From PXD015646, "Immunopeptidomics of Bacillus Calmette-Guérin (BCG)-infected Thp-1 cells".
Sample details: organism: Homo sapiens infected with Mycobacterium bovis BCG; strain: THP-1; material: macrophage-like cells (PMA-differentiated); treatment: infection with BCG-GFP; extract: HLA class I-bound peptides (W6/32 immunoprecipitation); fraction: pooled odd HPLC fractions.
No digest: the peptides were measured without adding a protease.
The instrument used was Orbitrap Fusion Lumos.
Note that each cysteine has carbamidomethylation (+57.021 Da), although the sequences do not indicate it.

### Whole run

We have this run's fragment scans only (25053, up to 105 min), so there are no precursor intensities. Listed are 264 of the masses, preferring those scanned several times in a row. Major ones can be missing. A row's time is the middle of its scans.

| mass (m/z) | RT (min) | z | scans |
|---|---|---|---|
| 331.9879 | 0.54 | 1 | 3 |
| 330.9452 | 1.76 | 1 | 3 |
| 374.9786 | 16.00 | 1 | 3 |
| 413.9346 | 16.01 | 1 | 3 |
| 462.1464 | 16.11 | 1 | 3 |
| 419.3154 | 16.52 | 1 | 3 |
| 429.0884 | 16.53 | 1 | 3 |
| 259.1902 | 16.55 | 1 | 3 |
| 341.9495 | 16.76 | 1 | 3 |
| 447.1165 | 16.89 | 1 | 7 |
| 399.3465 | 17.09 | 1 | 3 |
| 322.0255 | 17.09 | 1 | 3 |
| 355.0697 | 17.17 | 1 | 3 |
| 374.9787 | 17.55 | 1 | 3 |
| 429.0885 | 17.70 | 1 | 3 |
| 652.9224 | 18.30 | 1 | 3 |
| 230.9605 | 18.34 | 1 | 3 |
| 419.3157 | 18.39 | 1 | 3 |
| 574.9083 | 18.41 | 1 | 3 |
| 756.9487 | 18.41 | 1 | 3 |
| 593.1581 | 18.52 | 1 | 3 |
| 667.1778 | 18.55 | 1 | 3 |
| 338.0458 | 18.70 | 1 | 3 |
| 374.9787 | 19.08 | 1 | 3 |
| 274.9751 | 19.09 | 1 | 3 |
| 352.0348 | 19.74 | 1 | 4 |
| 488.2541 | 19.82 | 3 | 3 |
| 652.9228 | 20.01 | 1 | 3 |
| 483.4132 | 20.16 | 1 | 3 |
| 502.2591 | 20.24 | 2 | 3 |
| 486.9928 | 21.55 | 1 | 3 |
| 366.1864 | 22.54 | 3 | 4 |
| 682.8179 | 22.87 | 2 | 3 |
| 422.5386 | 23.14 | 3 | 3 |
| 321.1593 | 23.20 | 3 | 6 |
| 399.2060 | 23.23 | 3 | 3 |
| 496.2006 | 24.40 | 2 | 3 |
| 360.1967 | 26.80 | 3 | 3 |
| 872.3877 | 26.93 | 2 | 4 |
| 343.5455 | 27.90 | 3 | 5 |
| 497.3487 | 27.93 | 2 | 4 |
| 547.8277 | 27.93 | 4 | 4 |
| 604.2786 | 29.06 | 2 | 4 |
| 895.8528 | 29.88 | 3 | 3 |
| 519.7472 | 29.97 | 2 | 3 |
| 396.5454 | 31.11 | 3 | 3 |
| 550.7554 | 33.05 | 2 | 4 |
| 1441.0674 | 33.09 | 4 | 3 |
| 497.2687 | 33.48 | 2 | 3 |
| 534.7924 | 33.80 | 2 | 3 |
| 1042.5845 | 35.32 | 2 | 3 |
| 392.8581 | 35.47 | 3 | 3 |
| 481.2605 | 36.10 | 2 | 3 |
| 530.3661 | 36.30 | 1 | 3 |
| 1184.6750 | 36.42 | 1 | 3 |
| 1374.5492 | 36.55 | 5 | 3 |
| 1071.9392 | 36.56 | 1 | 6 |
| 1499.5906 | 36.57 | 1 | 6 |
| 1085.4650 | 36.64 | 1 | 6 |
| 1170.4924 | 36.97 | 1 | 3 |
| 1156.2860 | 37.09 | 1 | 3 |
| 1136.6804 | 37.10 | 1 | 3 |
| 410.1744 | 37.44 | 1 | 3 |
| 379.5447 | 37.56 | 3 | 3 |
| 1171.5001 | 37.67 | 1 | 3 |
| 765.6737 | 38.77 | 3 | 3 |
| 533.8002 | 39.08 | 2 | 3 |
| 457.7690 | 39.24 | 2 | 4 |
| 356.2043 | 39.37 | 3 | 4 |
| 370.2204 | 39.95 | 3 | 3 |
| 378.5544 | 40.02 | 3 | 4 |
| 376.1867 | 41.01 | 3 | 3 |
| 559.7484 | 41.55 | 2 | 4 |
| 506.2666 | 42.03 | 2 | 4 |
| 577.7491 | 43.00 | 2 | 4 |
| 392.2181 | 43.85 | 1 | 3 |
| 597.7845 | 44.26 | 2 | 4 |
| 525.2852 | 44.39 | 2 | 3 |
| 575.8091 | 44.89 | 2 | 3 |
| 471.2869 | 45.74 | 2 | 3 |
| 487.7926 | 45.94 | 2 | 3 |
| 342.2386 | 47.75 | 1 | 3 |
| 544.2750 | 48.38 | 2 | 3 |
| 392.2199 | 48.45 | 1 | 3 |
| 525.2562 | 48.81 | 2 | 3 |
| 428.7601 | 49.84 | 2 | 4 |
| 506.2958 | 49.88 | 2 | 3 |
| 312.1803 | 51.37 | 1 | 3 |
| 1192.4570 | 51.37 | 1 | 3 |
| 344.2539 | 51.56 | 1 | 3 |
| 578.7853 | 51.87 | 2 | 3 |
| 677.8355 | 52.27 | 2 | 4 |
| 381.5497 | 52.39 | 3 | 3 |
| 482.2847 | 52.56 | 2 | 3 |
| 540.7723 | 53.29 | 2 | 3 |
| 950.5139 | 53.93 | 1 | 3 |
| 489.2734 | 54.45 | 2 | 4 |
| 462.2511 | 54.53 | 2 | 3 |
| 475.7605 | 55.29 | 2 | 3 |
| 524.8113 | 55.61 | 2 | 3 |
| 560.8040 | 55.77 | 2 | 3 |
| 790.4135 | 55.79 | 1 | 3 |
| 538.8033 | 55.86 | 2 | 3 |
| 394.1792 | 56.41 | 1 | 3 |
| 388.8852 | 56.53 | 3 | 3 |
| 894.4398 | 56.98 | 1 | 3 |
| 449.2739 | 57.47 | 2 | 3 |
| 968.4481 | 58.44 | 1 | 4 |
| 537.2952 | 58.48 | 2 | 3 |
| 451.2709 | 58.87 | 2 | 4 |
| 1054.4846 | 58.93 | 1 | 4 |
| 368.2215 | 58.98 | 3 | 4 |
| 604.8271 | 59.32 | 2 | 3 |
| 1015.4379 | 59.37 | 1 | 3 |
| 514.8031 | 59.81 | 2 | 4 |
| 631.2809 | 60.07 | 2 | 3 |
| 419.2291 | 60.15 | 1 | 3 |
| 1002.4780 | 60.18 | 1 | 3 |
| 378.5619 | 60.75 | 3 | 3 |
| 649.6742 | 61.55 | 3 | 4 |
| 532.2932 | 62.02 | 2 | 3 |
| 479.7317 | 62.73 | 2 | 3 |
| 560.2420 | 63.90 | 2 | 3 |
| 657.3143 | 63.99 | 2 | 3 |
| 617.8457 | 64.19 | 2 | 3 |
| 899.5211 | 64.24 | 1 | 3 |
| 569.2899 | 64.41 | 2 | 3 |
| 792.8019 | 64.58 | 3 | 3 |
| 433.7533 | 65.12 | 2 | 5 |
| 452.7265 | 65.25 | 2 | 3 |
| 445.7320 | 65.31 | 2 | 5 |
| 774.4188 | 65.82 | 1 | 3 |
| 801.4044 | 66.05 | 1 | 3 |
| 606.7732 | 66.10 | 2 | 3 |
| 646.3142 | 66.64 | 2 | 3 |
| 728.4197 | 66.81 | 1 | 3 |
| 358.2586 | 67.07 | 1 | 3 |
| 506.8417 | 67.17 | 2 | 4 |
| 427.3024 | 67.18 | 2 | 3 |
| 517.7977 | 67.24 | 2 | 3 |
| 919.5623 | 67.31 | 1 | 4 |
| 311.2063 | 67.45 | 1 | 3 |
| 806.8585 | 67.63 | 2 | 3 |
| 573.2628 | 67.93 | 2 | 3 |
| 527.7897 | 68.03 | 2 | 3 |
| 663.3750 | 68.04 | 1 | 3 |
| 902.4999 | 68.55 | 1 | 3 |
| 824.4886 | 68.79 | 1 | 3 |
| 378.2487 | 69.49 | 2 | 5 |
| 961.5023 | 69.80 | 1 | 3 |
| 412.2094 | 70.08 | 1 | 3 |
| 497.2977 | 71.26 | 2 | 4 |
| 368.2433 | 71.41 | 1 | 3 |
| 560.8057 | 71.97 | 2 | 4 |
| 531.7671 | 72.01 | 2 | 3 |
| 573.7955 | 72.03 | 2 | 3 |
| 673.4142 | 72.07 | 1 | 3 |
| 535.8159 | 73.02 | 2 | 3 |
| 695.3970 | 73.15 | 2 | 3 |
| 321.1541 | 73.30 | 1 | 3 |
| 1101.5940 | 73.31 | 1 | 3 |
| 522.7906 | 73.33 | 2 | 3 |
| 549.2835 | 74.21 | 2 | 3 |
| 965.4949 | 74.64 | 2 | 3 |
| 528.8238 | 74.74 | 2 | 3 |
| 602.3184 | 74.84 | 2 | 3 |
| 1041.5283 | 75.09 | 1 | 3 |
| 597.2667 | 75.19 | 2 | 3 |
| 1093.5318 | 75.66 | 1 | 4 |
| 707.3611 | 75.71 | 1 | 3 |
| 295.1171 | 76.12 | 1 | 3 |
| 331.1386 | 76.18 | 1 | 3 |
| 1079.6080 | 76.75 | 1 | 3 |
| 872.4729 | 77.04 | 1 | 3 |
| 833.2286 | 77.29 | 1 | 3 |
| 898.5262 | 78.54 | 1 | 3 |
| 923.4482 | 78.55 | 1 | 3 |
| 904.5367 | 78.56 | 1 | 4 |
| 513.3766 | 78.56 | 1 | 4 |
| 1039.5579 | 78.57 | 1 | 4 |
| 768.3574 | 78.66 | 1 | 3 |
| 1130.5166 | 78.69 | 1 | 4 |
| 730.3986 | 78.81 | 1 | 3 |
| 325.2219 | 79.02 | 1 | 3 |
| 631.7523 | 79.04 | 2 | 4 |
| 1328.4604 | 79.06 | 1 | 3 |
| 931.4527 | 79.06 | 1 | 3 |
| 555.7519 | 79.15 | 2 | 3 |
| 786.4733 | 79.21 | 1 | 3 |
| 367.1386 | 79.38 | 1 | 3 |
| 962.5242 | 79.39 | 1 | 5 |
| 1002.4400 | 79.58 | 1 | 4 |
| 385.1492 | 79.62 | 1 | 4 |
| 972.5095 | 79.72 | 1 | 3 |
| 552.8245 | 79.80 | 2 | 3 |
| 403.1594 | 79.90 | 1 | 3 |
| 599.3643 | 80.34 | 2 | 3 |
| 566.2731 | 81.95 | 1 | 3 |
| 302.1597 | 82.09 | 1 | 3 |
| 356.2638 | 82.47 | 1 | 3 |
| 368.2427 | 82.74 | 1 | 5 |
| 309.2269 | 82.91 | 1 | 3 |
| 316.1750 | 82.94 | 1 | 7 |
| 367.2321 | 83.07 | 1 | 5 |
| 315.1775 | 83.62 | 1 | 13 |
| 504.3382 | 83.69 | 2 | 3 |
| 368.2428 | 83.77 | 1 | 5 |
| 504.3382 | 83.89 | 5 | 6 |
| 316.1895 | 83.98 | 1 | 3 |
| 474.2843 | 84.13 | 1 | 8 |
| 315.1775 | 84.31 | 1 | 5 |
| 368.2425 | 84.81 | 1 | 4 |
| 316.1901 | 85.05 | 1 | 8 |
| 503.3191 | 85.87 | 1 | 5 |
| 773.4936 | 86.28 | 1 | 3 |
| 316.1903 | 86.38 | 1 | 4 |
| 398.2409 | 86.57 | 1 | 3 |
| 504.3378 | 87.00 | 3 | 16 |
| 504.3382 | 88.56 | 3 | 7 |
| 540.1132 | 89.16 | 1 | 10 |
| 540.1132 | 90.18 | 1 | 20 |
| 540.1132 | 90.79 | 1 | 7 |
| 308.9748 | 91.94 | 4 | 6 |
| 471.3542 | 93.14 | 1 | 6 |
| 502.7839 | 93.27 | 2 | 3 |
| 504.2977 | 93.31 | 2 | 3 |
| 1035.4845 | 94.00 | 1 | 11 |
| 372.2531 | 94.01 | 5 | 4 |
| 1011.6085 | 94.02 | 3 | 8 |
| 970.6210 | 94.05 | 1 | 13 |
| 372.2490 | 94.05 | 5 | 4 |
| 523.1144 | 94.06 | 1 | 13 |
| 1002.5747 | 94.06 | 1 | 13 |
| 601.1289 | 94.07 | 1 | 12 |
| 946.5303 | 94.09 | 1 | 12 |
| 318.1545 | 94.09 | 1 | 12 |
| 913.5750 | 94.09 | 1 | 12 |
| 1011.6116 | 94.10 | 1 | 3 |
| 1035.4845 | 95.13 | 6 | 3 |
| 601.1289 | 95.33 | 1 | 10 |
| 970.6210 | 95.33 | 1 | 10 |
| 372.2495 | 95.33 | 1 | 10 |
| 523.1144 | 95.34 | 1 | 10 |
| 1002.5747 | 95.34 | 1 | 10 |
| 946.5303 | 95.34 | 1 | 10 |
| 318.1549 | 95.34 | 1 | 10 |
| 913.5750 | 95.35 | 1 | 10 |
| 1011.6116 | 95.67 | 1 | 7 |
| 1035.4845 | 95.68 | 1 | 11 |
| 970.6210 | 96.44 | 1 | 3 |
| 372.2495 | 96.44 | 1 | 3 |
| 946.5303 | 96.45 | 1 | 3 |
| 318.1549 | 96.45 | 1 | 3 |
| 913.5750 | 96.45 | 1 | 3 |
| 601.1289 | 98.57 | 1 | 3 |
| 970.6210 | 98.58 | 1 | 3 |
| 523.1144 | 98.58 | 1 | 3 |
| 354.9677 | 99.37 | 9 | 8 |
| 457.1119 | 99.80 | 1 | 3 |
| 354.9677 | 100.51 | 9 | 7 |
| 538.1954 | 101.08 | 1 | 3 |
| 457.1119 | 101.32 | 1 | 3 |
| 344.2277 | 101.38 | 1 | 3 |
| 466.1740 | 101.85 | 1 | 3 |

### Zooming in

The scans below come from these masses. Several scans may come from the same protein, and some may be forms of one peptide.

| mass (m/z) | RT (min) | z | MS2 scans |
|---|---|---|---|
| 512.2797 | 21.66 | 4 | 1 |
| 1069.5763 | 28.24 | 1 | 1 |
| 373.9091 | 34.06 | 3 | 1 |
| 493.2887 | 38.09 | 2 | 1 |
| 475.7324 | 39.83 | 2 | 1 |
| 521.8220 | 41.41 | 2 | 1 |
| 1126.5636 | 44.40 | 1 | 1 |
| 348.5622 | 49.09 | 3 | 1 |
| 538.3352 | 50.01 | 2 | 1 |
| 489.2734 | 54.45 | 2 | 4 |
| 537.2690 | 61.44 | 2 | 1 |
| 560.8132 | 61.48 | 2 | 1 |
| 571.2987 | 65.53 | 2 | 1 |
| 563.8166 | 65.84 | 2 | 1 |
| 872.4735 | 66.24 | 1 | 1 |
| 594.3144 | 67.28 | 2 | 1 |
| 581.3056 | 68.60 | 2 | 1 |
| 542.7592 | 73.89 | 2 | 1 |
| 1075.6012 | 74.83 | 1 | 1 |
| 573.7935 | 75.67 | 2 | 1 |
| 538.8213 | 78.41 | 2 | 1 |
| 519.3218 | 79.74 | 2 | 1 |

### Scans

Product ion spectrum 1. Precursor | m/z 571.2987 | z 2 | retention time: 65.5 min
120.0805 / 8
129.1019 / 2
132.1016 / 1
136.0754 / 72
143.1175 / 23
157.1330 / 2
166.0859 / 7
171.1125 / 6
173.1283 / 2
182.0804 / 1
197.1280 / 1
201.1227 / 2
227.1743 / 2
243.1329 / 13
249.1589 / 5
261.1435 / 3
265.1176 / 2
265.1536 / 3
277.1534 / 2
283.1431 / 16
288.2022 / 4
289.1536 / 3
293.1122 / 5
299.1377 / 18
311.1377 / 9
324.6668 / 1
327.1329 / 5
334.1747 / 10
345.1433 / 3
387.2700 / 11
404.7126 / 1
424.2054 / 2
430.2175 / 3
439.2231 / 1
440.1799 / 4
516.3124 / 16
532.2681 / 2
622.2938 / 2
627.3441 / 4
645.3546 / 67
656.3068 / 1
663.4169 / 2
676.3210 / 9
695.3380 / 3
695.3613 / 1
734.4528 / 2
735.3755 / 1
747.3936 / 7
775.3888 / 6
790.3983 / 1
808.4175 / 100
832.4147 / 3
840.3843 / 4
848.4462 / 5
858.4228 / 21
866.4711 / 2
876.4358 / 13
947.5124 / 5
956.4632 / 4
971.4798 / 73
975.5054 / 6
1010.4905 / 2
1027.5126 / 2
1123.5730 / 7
First choice: GLYYEEVRL
Probability: 99%
Not ruled out: nothing close
From: TPR and ankyrin repeat-containing protein 1 (TRANK1, O15050, Homo sapiens)
Fragment ions: 132.10 -> y1; 136.08 -> Y immonium; 143.12 -> a2; 171.11 -> b2; 249.16 -> internal LY-CO; 265.12 -> internal YE-CO; 277.15 -> internal LY; 288.20 -> y2; 293.11 -> internal YE; 299.14 -> internal YY-CO; 327.13 -> internal YY; 334.17 -> b3; 387.27 -> y3; 404.71 -> y6 2+; 516.31 -> y4; 627.34 -> y5-H2O; 645.35 -> y5; 808.42 -> y6; 971.48 -> y7; 1010.49 -> b8

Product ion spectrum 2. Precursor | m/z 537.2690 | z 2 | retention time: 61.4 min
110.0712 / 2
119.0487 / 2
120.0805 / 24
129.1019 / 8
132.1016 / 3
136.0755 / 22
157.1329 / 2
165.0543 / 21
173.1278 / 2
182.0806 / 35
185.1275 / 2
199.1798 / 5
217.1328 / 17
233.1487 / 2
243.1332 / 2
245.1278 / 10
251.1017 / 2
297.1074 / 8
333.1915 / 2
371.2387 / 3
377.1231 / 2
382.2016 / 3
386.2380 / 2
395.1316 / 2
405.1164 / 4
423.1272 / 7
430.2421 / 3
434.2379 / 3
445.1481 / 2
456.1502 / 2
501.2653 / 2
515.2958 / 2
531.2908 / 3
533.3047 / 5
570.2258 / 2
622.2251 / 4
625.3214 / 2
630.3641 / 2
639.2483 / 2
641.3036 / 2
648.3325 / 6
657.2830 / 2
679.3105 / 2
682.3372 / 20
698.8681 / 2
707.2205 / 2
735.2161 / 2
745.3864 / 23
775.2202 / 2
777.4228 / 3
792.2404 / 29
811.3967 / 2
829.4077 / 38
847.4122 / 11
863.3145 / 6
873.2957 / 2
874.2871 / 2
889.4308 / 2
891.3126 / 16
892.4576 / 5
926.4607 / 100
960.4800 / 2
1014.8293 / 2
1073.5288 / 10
First choice: FPFNTSVVY
Probability: 80%
Not ruled out: nothing close
From: Coagulation factor VIII (F8, P00451, Homo sapiens), if the peptide is right
Fragment ions: 120.08 -> F immonium; 136.08 -> Y immonium; 182.08 -> y1; 217.13 -> a2; 245.13 -> b2; 682.34 -> y6; 811.40 -> y7-H2O; 829.41 -> y7; 892.46 -> b8; 926.46 -> y8; 1073.53 -> parent

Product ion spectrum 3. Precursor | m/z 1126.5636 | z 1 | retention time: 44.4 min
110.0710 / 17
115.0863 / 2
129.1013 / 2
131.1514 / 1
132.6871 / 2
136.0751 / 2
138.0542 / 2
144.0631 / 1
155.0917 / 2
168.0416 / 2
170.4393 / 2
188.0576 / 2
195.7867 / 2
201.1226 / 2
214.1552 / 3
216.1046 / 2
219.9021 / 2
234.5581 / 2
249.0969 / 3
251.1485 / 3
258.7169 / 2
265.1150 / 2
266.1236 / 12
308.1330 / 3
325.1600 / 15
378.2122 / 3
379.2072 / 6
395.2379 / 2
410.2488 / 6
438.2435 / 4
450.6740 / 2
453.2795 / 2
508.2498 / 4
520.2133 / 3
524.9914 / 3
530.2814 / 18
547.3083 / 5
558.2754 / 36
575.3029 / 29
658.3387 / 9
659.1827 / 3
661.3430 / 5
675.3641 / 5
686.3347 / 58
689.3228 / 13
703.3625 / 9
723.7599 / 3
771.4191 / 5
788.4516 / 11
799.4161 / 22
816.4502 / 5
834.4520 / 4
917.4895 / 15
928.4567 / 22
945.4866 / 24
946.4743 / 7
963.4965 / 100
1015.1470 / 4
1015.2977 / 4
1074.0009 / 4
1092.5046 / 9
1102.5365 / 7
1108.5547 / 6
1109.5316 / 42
First choice: (-17.03)-QGRIHQIEY
Probability: 99%
Not ruled out: nothing close
From: Proteasome subunit alpha type-1 (PSMA1, P25786, Homo sapiens)
Fragment ions: 110.07 -> H immonium; 136.08 -> Y immonium; 251.15 -> internal IH; 266.12 -> internal HQ; 325.16 -> b3; 379.21 -> internal IHQ; 410.25 -> a4; 438.24 -> b4; 508.25 -> internal HQIE; 547.31 -> a5; 558.28 -> b5-NH3; 575.30 -> b5; 675.36 -> a6; 686.33 -> b6-NH3; 689.32 -> y5; 703.36 -> b6; 788.45 -> a7; 799.42 -> b7-NH3; 816.45 -> b7; 917.49 -> a8; 928.46 -> b8-NH3; 945.49 -> b8; 1108.55 -> parent-H2O; 1109.53 -> parent-NH3

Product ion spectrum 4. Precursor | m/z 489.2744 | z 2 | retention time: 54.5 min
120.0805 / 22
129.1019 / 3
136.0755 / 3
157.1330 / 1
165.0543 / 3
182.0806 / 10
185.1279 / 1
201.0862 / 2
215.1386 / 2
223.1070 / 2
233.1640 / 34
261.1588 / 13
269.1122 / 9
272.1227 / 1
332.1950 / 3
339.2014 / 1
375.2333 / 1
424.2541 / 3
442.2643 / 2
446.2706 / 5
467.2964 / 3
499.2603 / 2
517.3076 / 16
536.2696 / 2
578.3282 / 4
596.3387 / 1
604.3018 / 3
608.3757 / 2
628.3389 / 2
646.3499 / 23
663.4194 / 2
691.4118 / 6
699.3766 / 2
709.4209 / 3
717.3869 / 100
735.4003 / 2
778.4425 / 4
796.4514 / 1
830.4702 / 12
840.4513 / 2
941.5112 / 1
First choice: FLAEAARSL
Probability: 99%
Not ruled out: nothing close
From: E3 ubiquitin-protein ligase HECTD3 (HECTD3, Q5T447, Homo sapiens)
Fragment ions: 120.08 -> F immonium; 157.13 -> internal LA-CO; 185.13 -> internal LA; 201.09 -> internal AE; 233.16 -> a2; 261.16 -> b2; 272.12 -> internal AEA; 332.20 -> b3; 375.23 -> y3; 446.27 -> y4; 517.31 -> y5; 628.34 -> y6-H2O; 646.35 -> y6; 699.38 -> y7-H2O; 717.39 -> y7; 830.47 -> y8
Probable co-eluting peptide: ELKAPGISY (2+), giving 182.08 -> y1; 269.11 -> y2; 442.26 -> b4; 536.27 -> y5; 596.34 -> b6; 709.42 -> b7; 735.40 -> y7; 796.45 -> b8

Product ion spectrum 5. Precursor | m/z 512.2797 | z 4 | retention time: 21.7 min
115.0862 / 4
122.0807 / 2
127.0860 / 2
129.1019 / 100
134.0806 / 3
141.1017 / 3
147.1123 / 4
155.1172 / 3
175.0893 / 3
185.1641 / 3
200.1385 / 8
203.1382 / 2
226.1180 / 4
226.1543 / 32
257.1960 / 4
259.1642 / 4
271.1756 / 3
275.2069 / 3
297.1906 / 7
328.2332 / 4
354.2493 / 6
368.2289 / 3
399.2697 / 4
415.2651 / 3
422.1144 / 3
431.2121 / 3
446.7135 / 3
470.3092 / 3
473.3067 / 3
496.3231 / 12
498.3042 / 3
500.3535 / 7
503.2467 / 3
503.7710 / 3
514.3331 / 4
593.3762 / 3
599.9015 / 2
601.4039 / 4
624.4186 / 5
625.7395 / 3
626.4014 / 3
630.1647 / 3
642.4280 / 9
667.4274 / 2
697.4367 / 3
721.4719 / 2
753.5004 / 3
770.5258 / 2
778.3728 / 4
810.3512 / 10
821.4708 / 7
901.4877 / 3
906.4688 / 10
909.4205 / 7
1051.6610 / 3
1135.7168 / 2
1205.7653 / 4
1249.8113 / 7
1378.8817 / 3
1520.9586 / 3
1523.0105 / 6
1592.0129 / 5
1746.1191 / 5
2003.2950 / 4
First choice: no peptide assigned

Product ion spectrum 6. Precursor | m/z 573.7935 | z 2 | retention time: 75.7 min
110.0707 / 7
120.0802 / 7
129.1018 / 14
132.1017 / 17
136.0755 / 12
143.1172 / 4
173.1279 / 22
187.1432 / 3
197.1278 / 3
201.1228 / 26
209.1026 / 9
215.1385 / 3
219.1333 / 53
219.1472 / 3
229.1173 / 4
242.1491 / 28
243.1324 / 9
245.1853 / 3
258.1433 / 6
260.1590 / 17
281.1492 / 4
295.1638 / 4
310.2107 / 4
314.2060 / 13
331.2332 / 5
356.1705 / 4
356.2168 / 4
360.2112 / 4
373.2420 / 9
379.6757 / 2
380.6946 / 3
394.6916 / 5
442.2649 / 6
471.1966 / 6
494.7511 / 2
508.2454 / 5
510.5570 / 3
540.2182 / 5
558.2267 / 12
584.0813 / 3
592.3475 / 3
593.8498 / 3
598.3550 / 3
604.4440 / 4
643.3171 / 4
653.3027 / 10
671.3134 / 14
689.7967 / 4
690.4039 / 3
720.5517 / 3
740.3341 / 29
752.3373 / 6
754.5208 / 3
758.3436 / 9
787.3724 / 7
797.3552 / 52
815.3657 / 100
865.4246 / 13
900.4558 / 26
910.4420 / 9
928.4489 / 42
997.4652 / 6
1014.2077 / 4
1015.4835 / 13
First choice: HAFDSLSGISL
Probability: 99%
Not ruled out: nothing close
From: Zinc-regulated GTPase metalloprotein activator 1E (ZNG1E, Q5RIA9, Homo sapiens) (or a close relative)
Fragment ions: 110.07 -> H immonium; 120.08 -> F immonium; 132.10 -> y1; 201.12 -> y2-H2O; 209.10 -> b2; 219.13 -> y2; 258.14 -> internal LSG; 314.21 -> y3-H2O; 356.17 -> b3; 379.68 -> b7 2+; 471.20 -> b4; 508.25 -> b10 2+; 540.22 -> b5-H2O; 558.23 -> b5; 643.32 -> a6; 653.30 -> b6-H2O; 671.31 -> b6; 740.33 -> b7-H2O; 758.34 -> b7; 787.37 -> a8; 797.36 -> b8-H2O; 815.37 -> b8; 900.46 -> a9; 910.44 -> b9-H2O; 928.45 -> b9; 997.47 -> b10-H2O; 1015.48 -> b10

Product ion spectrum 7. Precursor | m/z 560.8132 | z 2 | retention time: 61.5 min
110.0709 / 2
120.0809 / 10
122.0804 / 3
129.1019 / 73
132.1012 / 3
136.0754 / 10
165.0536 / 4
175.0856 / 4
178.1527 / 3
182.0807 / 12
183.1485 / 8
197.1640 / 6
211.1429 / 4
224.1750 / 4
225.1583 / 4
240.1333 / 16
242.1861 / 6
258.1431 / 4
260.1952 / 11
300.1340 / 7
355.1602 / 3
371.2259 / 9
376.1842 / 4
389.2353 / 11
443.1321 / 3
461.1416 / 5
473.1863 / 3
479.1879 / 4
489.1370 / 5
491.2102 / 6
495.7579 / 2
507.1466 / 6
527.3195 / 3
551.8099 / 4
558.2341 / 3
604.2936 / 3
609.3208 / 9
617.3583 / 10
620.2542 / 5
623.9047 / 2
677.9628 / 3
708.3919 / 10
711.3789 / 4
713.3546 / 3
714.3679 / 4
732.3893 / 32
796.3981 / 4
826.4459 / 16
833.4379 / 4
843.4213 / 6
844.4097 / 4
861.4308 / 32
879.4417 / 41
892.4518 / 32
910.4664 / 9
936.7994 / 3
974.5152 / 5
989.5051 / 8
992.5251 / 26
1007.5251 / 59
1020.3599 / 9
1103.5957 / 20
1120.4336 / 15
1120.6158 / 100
First choice: KLFDLDEKL
Probability: 90%
Not ruled out: nothing close
From: Protein SAAL1 (SAAL1, Q96ER3, Homo sapiens)
Fragment ions: 120.08 -> F immonium; 132.10 -> y1; 224.18 -> b2-H2O; 225.16 -> b2-NH3; 242.19 -> b2; 260.20 -> y2; 371.23 -> y3-H2O; 376.18 -> internal LFD; 389.24 -> y3; 473.19 -> internal DLDE; 491.21 -> internal FDLD; 551.81 -> parent-H2O 2+; 617.36 -> b5; 732.39 -> b6; 833.44 -> a7; 843.42 -> b7-H2O; 844.41 -> b7-NH3; 861.43 -> b7; 879.44 -> y7; 974.52 -> y8-H2O; 992.53 -> y8; 1120.62 -> parent

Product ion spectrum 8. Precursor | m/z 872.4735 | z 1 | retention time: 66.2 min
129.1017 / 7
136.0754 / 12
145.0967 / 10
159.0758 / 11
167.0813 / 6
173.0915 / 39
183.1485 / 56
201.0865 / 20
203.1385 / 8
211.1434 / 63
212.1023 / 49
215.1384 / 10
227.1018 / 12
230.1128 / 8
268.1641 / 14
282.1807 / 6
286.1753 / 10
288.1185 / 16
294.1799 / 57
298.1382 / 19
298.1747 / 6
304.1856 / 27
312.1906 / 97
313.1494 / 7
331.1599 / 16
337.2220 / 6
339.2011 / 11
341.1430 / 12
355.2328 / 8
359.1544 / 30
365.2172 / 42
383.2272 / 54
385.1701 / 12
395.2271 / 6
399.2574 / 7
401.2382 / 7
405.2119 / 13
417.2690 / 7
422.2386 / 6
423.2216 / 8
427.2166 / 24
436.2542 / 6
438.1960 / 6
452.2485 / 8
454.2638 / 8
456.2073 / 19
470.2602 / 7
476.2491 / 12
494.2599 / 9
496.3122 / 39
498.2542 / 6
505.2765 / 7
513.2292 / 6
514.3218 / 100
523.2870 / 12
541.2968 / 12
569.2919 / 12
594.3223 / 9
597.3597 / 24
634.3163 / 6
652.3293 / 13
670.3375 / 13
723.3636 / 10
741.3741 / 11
First choice: ASAEPLTAL
Probability: 98%
Not ruled out: nothing close
From: Transmembrane protein 229B (TMEM229B, Q8NBD8, Homo sapiens)
Fragment ions: 159.08 -> b2; 203.14 -> y2; 230.11 -> b3; 286.18 -> y3-H2O; 288.12 -> internal SAE; 294.18 -> internal PLT-H2O; 298.14 -> internal AEP; 304.19 -> y3; 312.19 -> internal PLT; 331.16 -> a4; 341.14 -> b4-H2O; 359.15 -> b4; 383.23 -> internal PLTA; 385.17 -> internal SAEP; 399.26 -> y4-H2O; 417.27 -> y4; 438.20 -> b5-H2O; 456.21 -> b5; 496.31 -> y5-H2O; 514.32 -> y5; 541.30 -> a6; 569.29 -> b6; 652.33 -> b7-H2O; 670.34 -> b7; 723.36 -> b8-H2O; 741.37 -> b8

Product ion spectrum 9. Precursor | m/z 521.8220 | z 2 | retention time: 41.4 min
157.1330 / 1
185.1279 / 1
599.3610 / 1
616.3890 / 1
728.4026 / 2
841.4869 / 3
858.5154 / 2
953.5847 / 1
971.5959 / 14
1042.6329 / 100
First choice: ALLETIRRA
Probability: 95%
Not ruled out: ALELNKRKA (5%)
More than one peptide fits the precursor and some of the fragments.
From: G-protein coupled receptor 35 (GPR35, Q9HC97, Homo sapiens)
Fragment ions (top candidate): 157.13 -> a2; 185.13 -> b2; 599.36 -> y5-NH3; 616.39 -> y5; 728.40 -> y6-NH3; 841.49 -> y7-NH3; 858.52 -> y7; 953.58 -> b8; 971.60 -> y8; 1042.63 -> parent

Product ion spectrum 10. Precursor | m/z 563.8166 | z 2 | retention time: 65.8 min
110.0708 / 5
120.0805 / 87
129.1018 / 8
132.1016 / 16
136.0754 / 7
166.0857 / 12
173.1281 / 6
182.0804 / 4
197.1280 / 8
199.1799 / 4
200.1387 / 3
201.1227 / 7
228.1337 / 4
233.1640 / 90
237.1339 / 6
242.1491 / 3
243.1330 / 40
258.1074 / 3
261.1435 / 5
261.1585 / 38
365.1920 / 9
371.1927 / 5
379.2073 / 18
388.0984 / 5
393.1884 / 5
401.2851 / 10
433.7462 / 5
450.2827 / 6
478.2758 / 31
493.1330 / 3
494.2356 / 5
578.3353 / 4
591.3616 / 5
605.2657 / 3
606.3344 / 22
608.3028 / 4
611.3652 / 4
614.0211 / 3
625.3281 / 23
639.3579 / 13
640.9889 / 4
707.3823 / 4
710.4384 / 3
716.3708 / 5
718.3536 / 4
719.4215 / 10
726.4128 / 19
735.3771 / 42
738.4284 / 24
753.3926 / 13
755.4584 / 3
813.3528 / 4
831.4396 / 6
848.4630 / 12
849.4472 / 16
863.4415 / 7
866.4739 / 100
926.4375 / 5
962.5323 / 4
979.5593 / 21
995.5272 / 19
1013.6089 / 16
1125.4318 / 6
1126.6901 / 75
First choice: FLLQHVQEL
Probability: 99%
Not ruled out: nothing close
From: Nucleotide-binding oligomerization domain-containing protein 2 (NOD2, Q9HC29, Homo sapiens)
Fragment ions: 110.07 -> H immonium; 120.08 -> F immonium; 132.10 -> y1; 200.14 -> internal VQ-CO; 228.13 -> internal VQ; 233.16 -> a2; 237.13 -> internal HV; 242.15 -> internal LQ; 243.13 -> y2-H2O; 258.11 -> internal QE; 261.14 -> y2; 261.16 -> b2; 365.19 -> internal QHV; 371.19 -> y3-H2O; 379.21 -> internal LQH; 433.75 -> b7 2+; 478.28 -> internal LQHV; 494.24 -> internal HVQE; 608.30 -> y5-NH3; 611.37 -> a5; 625.33 -> y5; 639.36 -> b5; 735.38 -> y6-H2O; 738.43 -> b6; 753.39 -> y6; 962.53 -> y8-NH3; 979.56 -> y8; 995.53 -> b8

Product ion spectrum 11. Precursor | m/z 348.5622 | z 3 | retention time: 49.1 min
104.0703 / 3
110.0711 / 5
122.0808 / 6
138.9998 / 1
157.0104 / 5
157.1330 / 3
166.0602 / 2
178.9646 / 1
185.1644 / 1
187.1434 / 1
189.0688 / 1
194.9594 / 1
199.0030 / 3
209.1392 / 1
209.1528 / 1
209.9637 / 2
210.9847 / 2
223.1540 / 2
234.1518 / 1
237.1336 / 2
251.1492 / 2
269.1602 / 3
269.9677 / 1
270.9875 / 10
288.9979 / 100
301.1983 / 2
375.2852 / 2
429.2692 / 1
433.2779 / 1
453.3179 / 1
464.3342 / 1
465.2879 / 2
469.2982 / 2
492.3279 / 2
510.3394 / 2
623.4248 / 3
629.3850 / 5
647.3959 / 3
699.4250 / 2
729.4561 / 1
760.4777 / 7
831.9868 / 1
First choice: ALVHLKLHL
Probability: 90%
Not ruled out: nothing close
From: Sodium/bile acid cotransporter 7 (SLC10A7, Q0GE19, Homo sapiens)
Fragment ions: 110.07 -> H immonium; 157.13 -> a2; 251.15 -> y2-H2O; 269.16 -> y2; 492.33 -> y4-H2O; 510.34 -> y4; 623.42 -> y5; 760.48 -> y6

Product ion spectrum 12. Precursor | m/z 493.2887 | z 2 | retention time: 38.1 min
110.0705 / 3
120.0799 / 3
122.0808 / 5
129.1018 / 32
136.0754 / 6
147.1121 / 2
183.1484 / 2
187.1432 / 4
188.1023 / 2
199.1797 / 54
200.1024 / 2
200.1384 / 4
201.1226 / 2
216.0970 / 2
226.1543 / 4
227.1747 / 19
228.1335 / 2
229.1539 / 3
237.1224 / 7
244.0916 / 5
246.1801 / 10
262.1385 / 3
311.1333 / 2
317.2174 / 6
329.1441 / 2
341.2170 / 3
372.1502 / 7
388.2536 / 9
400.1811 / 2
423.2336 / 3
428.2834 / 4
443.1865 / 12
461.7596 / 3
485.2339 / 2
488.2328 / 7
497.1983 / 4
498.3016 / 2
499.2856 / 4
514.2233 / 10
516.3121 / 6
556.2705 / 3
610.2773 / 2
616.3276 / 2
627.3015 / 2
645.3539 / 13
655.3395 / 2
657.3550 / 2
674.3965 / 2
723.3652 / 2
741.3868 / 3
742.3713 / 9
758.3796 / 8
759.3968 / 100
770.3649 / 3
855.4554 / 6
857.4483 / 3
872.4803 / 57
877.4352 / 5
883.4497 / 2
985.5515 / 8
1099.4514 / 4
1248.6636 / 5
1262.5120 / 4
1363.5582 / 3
First choice: ILNEQAAKV
Probability: 99%
Not ruled out: nothing close
From: DNA mismatch repair protein Msh3 (MSH3, P20585, Homo sapiens)
Fragment ions: 199.18 -> a2; 200.10 -> internal QA; 200.14 -> internal AK; 216.10 -> internal NE-CO; 227.17 -> b2; 228.13 -> internal LN; 229.15 -> y2-NH3; 244.09 -> internal NE; 246.18 -> y2; 311.13 -> internal EQA-H2O; 317.22 -> y3; 329.14 -> internal EQA; 341.22 -> b3; 372.15 -> internal NEQ; 388.25 -> y4; 400.18 -> internal EQAA; 443.19 -> internal NEQA; 485.23 -> internal LNEQ; 499.29 -> y5-NH3; 516.31 -> y5; 645.35 -> y6; 723.37 -> b7-NH3; 741.39 -> y7-H2O; 742.37 -> y7-NH3; 759.40 -> y7; 855.46 -> y8-NH3; 872.48 -> y8

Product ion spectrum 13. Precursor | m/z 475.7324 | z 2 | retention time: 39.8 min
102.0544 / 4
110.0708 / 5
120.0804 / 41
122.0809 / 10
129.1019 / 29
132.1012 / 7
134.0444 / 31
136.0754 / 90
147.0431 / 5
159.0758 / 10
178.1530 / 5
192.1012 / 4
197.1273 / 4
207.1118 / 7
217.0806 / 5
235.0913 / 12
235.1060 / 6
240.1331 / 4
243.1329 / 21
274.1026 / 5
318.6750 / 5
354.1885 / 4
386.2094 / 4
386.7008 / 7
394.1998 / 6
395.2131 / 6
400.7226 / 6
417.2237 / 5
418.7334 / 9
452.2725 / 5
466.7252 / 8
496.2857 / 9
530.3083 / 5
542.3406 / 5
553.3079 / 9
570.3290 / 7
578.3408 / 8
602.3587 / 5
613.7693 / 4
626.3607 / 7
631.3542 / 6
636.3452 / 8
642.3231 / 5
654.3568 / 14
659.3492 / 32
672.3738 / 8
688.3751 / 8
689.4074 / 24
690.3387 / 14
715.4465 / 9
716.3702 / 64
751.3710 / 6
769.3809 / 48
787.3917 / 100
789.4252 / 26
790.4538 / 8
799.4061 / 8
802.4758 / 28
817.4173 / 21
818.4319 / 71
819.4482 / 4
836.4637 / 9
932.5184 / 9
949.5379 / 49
First choice: YPRLEGTD
Probability: 99%
Not ruled out: nothing close
From: E3 ubiquitin-protein ligase HECTD3 (HECTD3, Q5T447, Homo sapiens)
Fragment ions: 102.05 -> E immonium; 134.04 -> y1; 136.08 -> Y immonium; 159.08 -> internal GT; 217.08 -> y2-H2O; 235.09 -> y2; 243.13 -> internal LE; 274.10 -> y3-H2O; 394.20 -> y7 2+; 417.22 -> b3; 466.73 -> parent-H2O 2+; 496.29 -> internal PRLE; 530.31 -> b4; 553.31 -> internal PRLEG; 631.35 -> a5; 642.32 -> b5-NH3; 654.36 -> internal PRLEGT; 659.35 -> b5; 688.38 -> a6; 690.34 -> y6; 716.37 -> b6; 769.38 -> y7-H2O; 787.39 -> y7; 789.43 -> a7; 799.41 -> b7-H2O; 817.42 -> b7

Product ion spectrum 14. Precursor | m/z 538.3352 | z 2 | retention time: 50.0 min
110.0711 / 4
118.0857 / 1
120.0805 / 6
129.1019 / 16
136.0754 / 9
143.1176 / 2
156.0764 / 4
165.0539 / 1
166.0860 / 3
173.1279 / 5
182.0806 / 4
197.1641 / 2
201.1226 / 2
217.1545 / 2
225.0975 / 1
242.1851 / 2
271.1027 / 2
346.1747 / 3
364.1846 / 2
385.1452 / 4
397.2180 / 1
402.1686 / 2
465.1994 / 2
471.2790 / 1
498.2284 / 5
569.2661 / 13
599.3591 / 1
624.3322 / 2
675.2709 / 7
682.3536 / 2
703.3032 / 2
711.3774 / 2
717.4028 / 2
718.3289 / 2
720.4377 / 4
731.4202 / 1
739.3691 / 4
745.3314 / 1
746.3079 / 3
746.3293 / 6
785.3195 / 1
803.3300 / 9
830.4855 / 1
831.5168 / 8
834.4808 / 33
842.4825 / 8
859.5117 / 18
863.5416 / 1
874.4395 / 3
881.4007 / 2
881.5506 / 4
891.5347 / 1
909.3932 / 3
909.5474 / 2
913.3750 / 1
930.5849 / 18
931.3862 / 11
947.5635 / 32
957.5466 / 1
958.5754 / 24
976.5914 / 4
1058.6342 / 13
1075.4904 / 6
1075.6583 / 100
First choice: KLNSRLFVV
Probability: 99%
Not ruled out: nothing close
From: Cryptochrome-2 (CRY2, Q49AN0, Homo sapiens)
Fragment ions: 118.09 -> y1; 120.08 -> F immonium; 217.15 -> y2; 242.19 -> b2; 471.28 -> b8-NH3 2+; 599.36 -> b5; 720.44 -> y6; 831.52 -> a7; 834.48 -> y7; 842.48 -> b7-NH3; 859.51 -> b7; 930.58 -> a8; 947.56 -> y8; 958.58 -> b8; 1075.66 -> parent

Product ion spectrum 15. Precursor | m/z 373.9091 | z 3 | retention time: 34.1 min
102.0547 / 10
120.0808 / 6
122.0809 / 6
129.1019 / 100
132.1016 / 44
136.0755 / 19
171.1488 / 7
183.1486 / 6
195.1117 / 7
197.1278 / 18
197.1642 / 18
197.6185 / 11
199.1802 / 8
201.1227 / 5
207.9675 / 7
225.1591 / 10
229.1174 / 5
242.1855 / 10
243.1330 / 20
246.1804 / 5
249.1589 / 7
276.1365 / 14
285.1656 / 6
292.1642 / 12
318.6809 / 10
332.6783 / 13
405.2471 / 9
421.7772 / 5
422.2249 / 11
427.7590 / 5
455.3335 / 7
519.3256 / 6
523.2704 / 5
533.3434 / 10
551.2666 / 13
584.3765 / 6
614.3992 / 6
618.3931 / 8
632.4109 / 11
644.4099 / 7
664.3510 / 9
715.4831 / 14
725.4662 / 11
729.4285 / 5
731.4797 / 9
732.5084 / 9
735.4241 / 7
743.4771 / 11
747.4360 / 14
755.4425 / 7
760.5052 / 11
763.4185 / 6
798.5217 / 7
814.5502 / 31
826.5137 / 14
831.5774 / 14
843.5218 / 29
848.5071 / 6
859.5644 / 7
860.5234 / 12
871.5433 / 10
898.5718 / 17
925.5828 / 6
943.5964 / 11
First choice: KLYKKVVEL
Probability: 99%
Not ruled out: nothing close
From: Ras and Rab interactor 3 (RIN3, Q8TB24, Homo sapiens)
Fragment ions: 102.05 -> E immonium; 132.10 -> y1; 136.08 -> Y immonium; 225.16 -> b2-NH3; 242.19 -> b2; 243.13 -> y2-H2O; 405.25 -> b3; 421.78 -> b7-NH3 2+; 455.33 -> internal KKVV; 519.33 -> internal YKKV; 533.34 -> b4; 644.41 -> b5-NH3; 732.51 -> a6; 743.48 -> b6-NH3; 760.51 -> b6; 860.52 -> y7-H2O
Probable co-eluting peptide: RQHEIVLKV (3+), giving 246.18 -> y2; 285.17 -> b2; 422.22 -> b3; 551.27 -> b4; 664.35 -> b5; 763.42 -> b6

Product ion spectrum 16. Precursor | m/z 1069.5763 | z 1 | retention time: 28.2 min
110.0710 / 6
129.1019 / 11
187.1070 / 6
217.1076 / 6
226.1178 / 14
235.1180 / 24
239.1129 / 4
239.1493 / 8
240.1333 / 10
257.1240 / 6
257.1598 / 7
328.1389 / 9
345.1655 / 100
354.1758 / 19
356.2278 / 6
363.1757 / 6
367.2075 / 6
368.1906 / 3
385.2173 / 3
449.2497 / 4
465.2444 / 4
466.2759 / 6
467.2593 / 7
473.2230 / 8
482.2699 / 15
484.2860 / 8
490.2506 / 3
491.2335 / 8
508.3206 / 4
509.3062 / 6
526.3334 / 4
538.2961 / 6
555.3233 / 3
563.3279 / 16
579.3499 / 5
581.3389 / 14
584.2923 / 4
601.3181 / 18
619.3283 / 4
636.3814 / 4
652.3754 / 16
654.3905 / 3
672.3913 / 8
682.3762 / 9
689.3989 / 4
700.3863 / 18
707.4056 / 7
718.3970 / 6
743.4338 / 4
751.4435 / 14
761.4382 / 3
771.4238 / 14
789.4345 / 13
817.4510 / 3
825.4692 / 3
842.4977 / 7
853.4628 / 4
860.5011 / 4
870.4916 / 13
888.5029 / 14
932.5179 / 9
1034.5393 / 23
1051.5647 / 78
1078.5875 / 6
First choice: HPQQKVAVY
Probability: 99%
Not ruled out: nothing close
From: Tumor necrosis factor receptor type 1-associated DEATH domain protein (TRADD, Q15628, Homo sapiens)
Fragment ions: 110.07 -> H immonium; 235.12 -> b2; 354.18 -> internal PQQ; 356.23 -> internal QKV; 363.18 -> b3; 385.22 -> internal QQK; 473.22 -> b4-H2O; 482.27 -> internal PQQK; 484.29 -> internal QQKV; 491.23 -> b4; 579.35 -> y5; 581.34 -> internal PQQKV; 601.32 -> b5-H2O; 619.33 -> b5; 652.38 -> internal PQQKVA; 700.39 -> b6-H2O; 707.41 -> y6; 718.40 -> b6; 761.44 -> a7; 771.42 -> b7-H2O; 789.43 -> b7; 860.50 -> a8; 870.49 -> b8-H2O; 888.50 -> b8; 932.52 -> y8; 1051.56 -> parent-H2O

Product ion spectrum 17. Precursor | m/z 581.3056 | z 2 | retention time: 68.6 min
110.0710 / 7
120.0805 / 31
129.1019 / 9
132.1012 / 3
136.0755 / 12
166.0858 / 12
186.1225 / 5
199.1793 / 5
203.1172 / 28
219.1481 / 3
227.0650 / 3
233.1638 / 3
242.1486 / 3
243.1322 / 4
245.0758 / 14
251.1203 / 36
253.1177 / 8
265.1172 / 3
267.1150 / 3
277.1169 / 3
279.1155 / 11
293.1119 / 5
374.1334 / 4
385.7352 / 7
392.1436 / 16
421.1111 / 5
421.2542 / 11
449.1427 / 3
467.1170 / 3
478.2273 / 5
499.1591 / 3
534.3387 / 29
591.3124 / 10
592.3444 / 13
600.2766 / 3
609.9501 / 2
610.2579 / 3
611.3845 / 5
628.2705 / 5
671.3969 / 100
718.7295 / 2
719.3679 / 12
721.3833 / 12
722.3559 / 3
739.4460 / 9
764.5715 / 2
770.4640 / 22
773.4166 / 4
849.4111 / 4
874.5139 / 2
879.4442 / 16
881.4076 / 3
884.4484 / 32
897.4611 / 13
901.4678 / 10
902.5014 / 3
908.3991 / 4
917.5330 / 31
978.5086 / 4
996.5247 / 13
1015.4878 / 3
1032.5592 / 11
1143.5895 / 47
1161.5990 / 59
First choice: EDFVHLRVF
Probability: 99%
Not ruled out: nothing close
From: Cystatin-B (CSTB, P04080, Homo sapiens)
Fragment ions: 110.07 -> H immonium; 120.08 -> F immonium; 166.09 -> y1; 227.07 -> b2-H2O; 245.08 -> b2; 374.13 -> b3-H2O; 385.74 -> y6 2+; 392.14 -> b3; 421.25 -> y3; 534.34 -> y4; 600.28 -> a5; 610.26 -> b5-H2O; 628.27 -> b5; 671.40 -> y5; 770.46 -> y6; 879.44 -> b7-H2O; 897.46 -> b7; 917.53 -> y7; 978.51 -> b8-H2O; 996.52 -> b8; 1032.56 -> y8; 1161.60 -> parent

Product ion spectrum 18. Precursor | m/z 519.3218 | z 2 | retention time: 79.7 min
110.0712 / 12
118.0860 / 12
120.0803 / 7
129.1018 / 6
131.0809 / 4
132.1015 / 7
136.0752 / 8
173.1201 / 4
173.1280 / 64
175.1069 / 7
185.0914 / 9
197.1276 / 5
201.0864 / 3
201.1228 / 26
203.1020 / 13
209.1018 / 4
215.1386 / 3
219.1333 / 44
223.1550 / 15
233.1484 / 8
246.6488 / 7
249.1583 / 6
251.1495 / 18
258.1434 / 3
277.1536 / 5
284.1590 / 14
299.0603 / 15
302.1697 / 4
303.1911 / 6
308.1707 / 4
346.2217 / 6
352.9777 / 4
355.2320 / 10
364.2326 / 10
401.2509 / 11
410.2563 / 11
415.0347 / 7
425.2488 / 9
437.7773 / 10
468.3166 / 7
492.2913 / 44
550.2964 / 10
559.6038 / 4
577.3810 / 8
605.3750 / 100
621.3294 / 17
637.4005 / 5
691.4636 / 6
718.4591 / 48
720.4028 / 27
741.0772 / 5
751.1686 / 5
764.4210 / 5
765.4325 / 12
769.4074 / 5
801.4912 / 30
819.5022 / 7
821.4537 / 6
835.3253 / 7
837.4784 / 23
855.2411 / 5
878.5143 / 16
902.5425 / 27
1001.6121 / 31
First choice: HILQLLTTV
Probability: 99%
Not ruled out: nothing close
From: Protein SAAL1 (SAAL1, Q96ER3, Homo sapiens)
Fragment ions: 110.07 -> H immonium; 118.09 -> y1; 175.11 -> internal TT-CO; 185.09 -> internal TT-H2O; 197.13 -> internal LT-H2O; 201.12 -> y2-H2O; 203.10 -> internal TT; 215.14 -> internal LT; 219.13 -> y2; 223.16 -> a2; 246.65 -> b4 2+; 251.15 -> b2; 302.17 -> y3-H2O; 303.19 -> b5 2+; 346.22 -> b3-H2O; 355.23 -> internal ILQ; 364.23 -> b3; 401.25 -> b7-H2O 2+; 410.26 -> b7 2+; 468.32 -> internal ILQL; 492.29 -> b4; 577.38 -> a5; 605.38 -> b5; 718.46 -> b6; 801.49 -> b7-H2O; 819.50 -> b7; 902.54 -> b8-H2O

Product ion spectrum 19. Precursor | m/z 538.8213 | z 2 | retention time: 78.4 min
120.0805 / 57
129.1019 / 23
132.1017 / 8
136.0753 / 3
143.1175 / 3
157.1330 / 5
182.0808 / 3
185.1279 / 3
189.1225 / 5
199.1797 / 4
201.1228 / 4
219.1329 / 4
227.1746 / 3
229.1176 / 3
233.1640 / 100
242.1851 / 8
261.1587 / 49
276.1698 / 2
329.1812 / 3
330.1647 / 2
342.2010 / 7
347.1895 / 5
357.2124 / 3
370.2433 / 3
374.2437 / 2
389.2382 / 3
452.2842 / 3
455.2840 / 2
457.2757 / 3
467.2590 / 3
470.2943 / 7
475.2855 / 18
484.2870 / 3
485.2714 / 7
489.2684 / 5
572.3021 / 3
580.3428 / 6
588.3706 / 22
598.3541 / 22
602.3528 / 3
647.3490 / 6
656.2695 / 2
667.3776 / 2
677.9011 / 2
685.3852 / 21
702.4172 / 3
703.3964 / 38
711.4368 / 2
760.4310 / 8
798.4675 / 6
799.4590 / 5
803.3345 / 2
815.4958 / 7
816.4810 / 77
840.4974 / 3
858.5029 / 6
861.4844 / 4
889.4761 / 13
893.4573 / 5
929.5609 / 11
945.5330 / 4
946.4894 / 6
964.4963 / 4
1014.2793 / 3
First choice: FLLDLKQSL
Probability: 99%
Not ruled out: nothing close
From: Bridge-like lipid transfer protein family member 3B (BLTP3B, A0JNW5, Homo sapiens)
Fragment ions: 120.08 -> F immonium; 132.10 -> y1; 199.18 -> internal LL-CO; 201.12 -> y2-H2O; 219.13 -> y2; 227.17 -> internal LL; 229.12 -> internal LD; 233.16 -> a2; 242.19 -> internal LK; 261.16 -> b2; 329.18 -> y3-H2O; 330.16 -> y3-NH3; 342.20 -> internal LLD; 347.19 -> y3; 357.21 -> b6-NH3 2+; 370.24 -> internal LKQ; 374.24 -> b3; 455.28 -> internal LLDL; 457.28 -> y4-H2O; 470.29 -> internal LDLK; 475.29 -> y4; 485.27 -> internal DLKQ; 489.27 -> b4; 588.37 -> y5; 602.35 -> b5; 685.39 -> y6-H2O; 703.40 -> y6; 798.47 -> y7-H2O; 799.46 -> y7-NH3; 816.48 -> y7; 840.50 -> b7-H2O; 858.50 -> b7; 929.56 -> y8; 945.53 -> b8
Probable co-eluting peptide: RLVDYLEGI (2+), giving 189.12 -> y2; 484.29 -> b4; 647.35 -> b5; 760.43 -> b6; 889.48 -> b7; 946.49 -> b8

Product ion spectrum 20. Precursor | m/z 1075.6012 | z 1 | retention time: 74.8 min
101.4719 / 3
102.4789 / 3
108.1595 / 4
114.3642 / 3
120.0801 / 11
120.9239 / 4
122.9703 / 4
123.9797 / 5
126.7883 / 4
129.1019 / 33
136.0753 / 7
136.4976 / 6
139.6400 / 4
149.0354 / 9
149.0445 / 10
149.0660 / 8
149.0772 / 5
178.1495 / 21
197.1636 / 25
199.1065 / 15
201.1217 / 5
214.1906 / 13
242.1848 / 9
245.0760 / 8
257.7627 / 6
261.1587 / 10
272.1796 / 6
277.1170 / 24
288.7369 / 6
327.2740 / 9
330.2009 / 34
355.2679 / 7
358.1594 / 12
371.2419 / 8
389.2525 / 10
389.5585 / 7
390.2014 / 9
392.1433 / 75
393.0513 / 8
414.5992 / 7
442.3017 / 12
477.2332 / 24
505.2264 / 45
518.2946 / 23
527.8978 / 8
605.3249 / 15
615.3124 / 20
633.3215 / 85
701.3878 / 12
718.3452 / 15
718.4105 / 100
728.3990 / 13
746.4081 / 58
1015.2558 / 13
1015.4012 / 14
First choice: KIFEDIPTL
Probability: 99%
Not ruled out: nothing close
From: Gamma-interferon-inducible protein 16 (IFI16, Q16666, Homo sapiens)
Fragment ions: 120.08 -> F immonium; 214.19 -> a2; 242.18 -> b2; 330.20 -> y3; 358.16 -> internal EDI; 389.25 -> b3; 390.20 -> internal IFE; 392.14 -> internal FED; 505.23 -> internal IFED; 518.29 -> b4; 605.32 -> a5; 615.31 -> b5-H2O; 633.32 -> b5; 718.41 -> a6; 728.40 -> b6-H2O; 746.41 -> b6

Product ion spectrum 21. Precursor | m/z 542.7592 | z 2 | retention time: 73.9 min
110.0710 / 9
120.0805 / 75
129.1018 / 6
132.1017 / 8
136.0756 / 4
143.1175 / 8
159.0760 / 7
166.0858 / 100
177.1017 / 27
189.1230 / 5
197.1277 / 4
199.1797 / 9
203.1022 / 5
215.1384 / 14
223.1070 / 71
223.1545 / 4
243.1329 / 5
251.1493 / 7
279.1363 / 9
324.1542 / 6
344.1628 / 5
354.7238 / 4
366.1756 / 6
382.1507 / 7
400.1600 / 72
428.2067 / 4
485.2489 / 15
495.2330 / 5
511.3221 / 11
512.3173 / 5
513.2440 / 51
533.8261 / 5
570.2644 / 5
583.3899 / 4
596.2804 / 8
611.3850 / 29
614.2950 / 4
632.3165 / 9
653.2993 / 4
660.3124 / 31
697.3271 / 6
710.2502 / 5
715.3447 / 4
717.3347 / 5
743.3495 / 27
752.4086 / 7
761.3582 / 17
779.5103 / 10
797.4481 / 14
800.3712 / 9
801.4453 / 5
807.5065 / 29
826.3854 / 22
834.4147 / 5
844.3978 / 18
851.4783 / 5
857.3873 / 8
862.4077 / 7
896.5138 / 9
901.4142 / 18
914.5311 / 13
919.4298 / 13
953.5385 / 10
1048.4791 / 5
First choice: FDHIFTTGF
Probability: 99%
Not ruled out: nothing close
From: TPR and ankyrin repeat-containing protein 1 (TRANK1, O15050, Homo sapiens)
Fragment ions: 110.07 -> H immonium; 120.08 -> F immonium; 159.08 -> internal TG; 166.09 -> y1; 203.10 -> internal TT; 223.11 -> y2; 223.15 -> internal HI-CO; 251.15 -> internal HI; 324.15 -> y3; 366.18 -> internal DHI; 382.15 -> b3-H2O; 400.16 -> b3; 485.25 -> a4; 495.23 -> b4-H2O; 513.24 -> b4; 632.32 -> a5; 660.31 -> b5; 743.35 -> b6-H2O; 761.36 -> b6; 834.41 -> a7; 844.40 -> b7-H2O; 862.41 -> b7; 901.41 -> b8-H2O; 919.43 -> b8

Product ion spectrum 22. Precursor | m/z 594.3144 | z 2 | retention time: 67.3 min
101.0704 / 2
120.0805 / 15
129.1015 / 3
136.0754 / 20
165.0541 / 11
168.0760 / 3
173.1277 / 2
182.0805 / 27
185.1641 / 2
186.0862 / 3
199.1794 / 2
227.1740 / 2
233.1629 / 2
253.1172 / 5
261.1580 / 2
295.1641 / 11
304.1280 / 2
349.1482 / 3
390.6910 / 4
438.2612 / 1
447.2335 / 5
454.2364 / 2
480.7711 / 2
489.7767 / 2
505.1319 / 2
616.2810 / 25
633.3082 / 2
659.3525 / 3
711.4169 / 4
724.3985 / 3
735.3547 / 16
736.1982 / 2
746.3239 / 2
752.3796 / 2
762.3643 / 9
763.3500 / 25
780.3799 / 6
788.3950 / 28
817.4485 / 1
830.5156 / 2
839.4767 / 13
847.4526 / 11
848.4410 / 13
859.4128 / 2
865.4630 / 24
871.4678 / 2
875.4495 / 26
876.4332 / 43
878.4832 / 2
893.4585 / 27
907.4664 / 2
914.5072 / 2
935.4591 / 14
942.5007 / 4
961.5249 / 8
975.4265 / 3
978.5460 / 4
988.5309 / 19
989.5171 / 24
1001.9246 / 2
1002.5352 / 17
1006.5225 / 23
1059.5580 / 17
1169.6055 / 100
First choice: QGYQRFLLY
Probability: 99%
Not ruled out: nothing close
From: Apolipoprotein M (APOM, O95445, Homo sapiens)
Fragment ions: 101.07 -> a1; 120.08 -> F immonium; 136.08 -> Y immonium; 168.08 -> b2-H2O; 182.08 -> y1; 186.09 -> b2; 199.18 -> internal LL-CO; 227.17 -> internal LL; 233.16 -> internal FL-CO; 261.16 -> internal FL; 295.16 -> y2; 349.15 -> b3; 390.69 -> b6 2+; 447.23 -> b7 2+; 616.28 -> b5-NH3; 633.31 -> b5; 711.42 -> y5; 752.38 -> a6; 762.36 -> b6-H2O; 763.35 -> b6-NH3; 780.38 -> b6; 839.48 -> y6; 865.46 -> a7; 875.45 -> b7-H2O; 876.43 -> b7-NH3; 893.46 -> b7; 988.53 -> b8-H2O; 989.52 -> b8-NH3; 1002.54 -> y7; 1059.56 -> y8

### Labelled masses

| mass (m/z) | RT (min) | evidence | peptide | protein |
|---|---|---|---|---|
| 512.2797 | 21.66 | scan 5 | not assigned | - |
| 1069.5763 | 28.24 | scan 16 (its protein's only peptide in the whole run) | HPQQKVAVY | TRADD (rests on one peptide) |
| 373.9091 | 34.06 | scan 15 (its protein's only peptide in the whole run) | KLYKKVVEL | RIN3 (rests on one peptide) |
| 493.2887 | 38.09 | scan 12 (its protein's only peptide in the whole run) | ILNEQAAKV | MSH3 (rests on one peptide) |
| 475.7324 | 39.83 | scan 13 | YPRLEGTD | HECTD3 |
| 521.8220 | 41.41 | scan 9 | ALLETIRRA | GPR35 |
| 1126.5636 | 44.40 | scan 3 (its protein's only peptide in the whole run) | (-17.03)-QGRIHQIEY | PSMA1 (rests on one peptide) |
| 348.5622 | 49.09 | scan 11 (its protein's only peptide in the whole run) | ALVHLKLHL | SLC10A7 (rests on one peptide) |
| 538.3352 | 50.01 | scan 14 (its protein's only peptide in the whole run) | KLNSRLFVV | CRY2 (rests on one peptide) |
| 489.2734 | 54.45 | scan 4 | FLAEAARSL | HECTD3 |
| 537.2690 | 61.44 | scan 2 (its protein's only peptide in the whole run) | FPFNTSVVY (uncertain) | F8, if the peptide is right (rests on one peptide) |
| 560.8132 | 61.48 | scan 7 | KLFDLDEKL | SAAL1 |
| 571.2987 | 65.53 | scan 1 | GLYYEEVRL | TRANK1 |
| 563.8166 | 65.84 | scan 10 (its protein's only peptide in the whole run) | FLLQHVQEL | NOD2 (rests on one peptide) |
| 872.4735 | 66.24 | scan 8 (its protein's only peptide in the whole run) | ASAEPLTAL | TMEM229B (rests on one peptide) |
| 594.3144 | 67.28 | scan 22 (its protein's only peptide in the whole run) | QGYQRFLLY | APOM (rests on one peptide) |
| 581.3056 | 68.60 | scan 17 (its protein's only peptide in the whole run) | EDFVHLRVF | CSTB (rests on one peptide) |
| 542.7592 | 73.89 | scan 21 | FDHIFTTGF | TRANK1 |
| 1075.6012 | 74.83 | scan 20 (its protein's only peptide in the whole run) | KIFEDIPTL | IFI16 (rests on one peptide) |
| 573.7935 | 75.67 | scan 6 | HAFDSLSGISL | ZNG1E (or a close relative) |
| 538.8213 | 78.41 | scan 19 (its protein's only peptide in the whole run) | FLLDLKQSL | BLTP3B (rests on one peptide) |
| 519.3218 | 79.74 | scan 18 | HILQLLTTV | SAAL1 |

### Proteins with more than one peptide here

- Scans 1 and 21: 2 peptides of TPR and ankyrin repeat-containing protein 1 (TRANK1, O15050, Homo sapiens). These scans cover residues 113-121 and 2618-2626 of its 2925 residues.
- Scans 4 and 13: 2 peptides of E3 ubiquitin-protein ligase HECTD3 (HECTD3, Q5T447, Homo sapiens). These scans cover residues 22-30 and 393-400 of its 861 residues.
- Scans 7 and 18: 2 peptides of Protein SAAL1 (SAAL1, Q96ER3, Homo sapiens). These scans cover residues 209-217 and 269-277 of its 474 residues.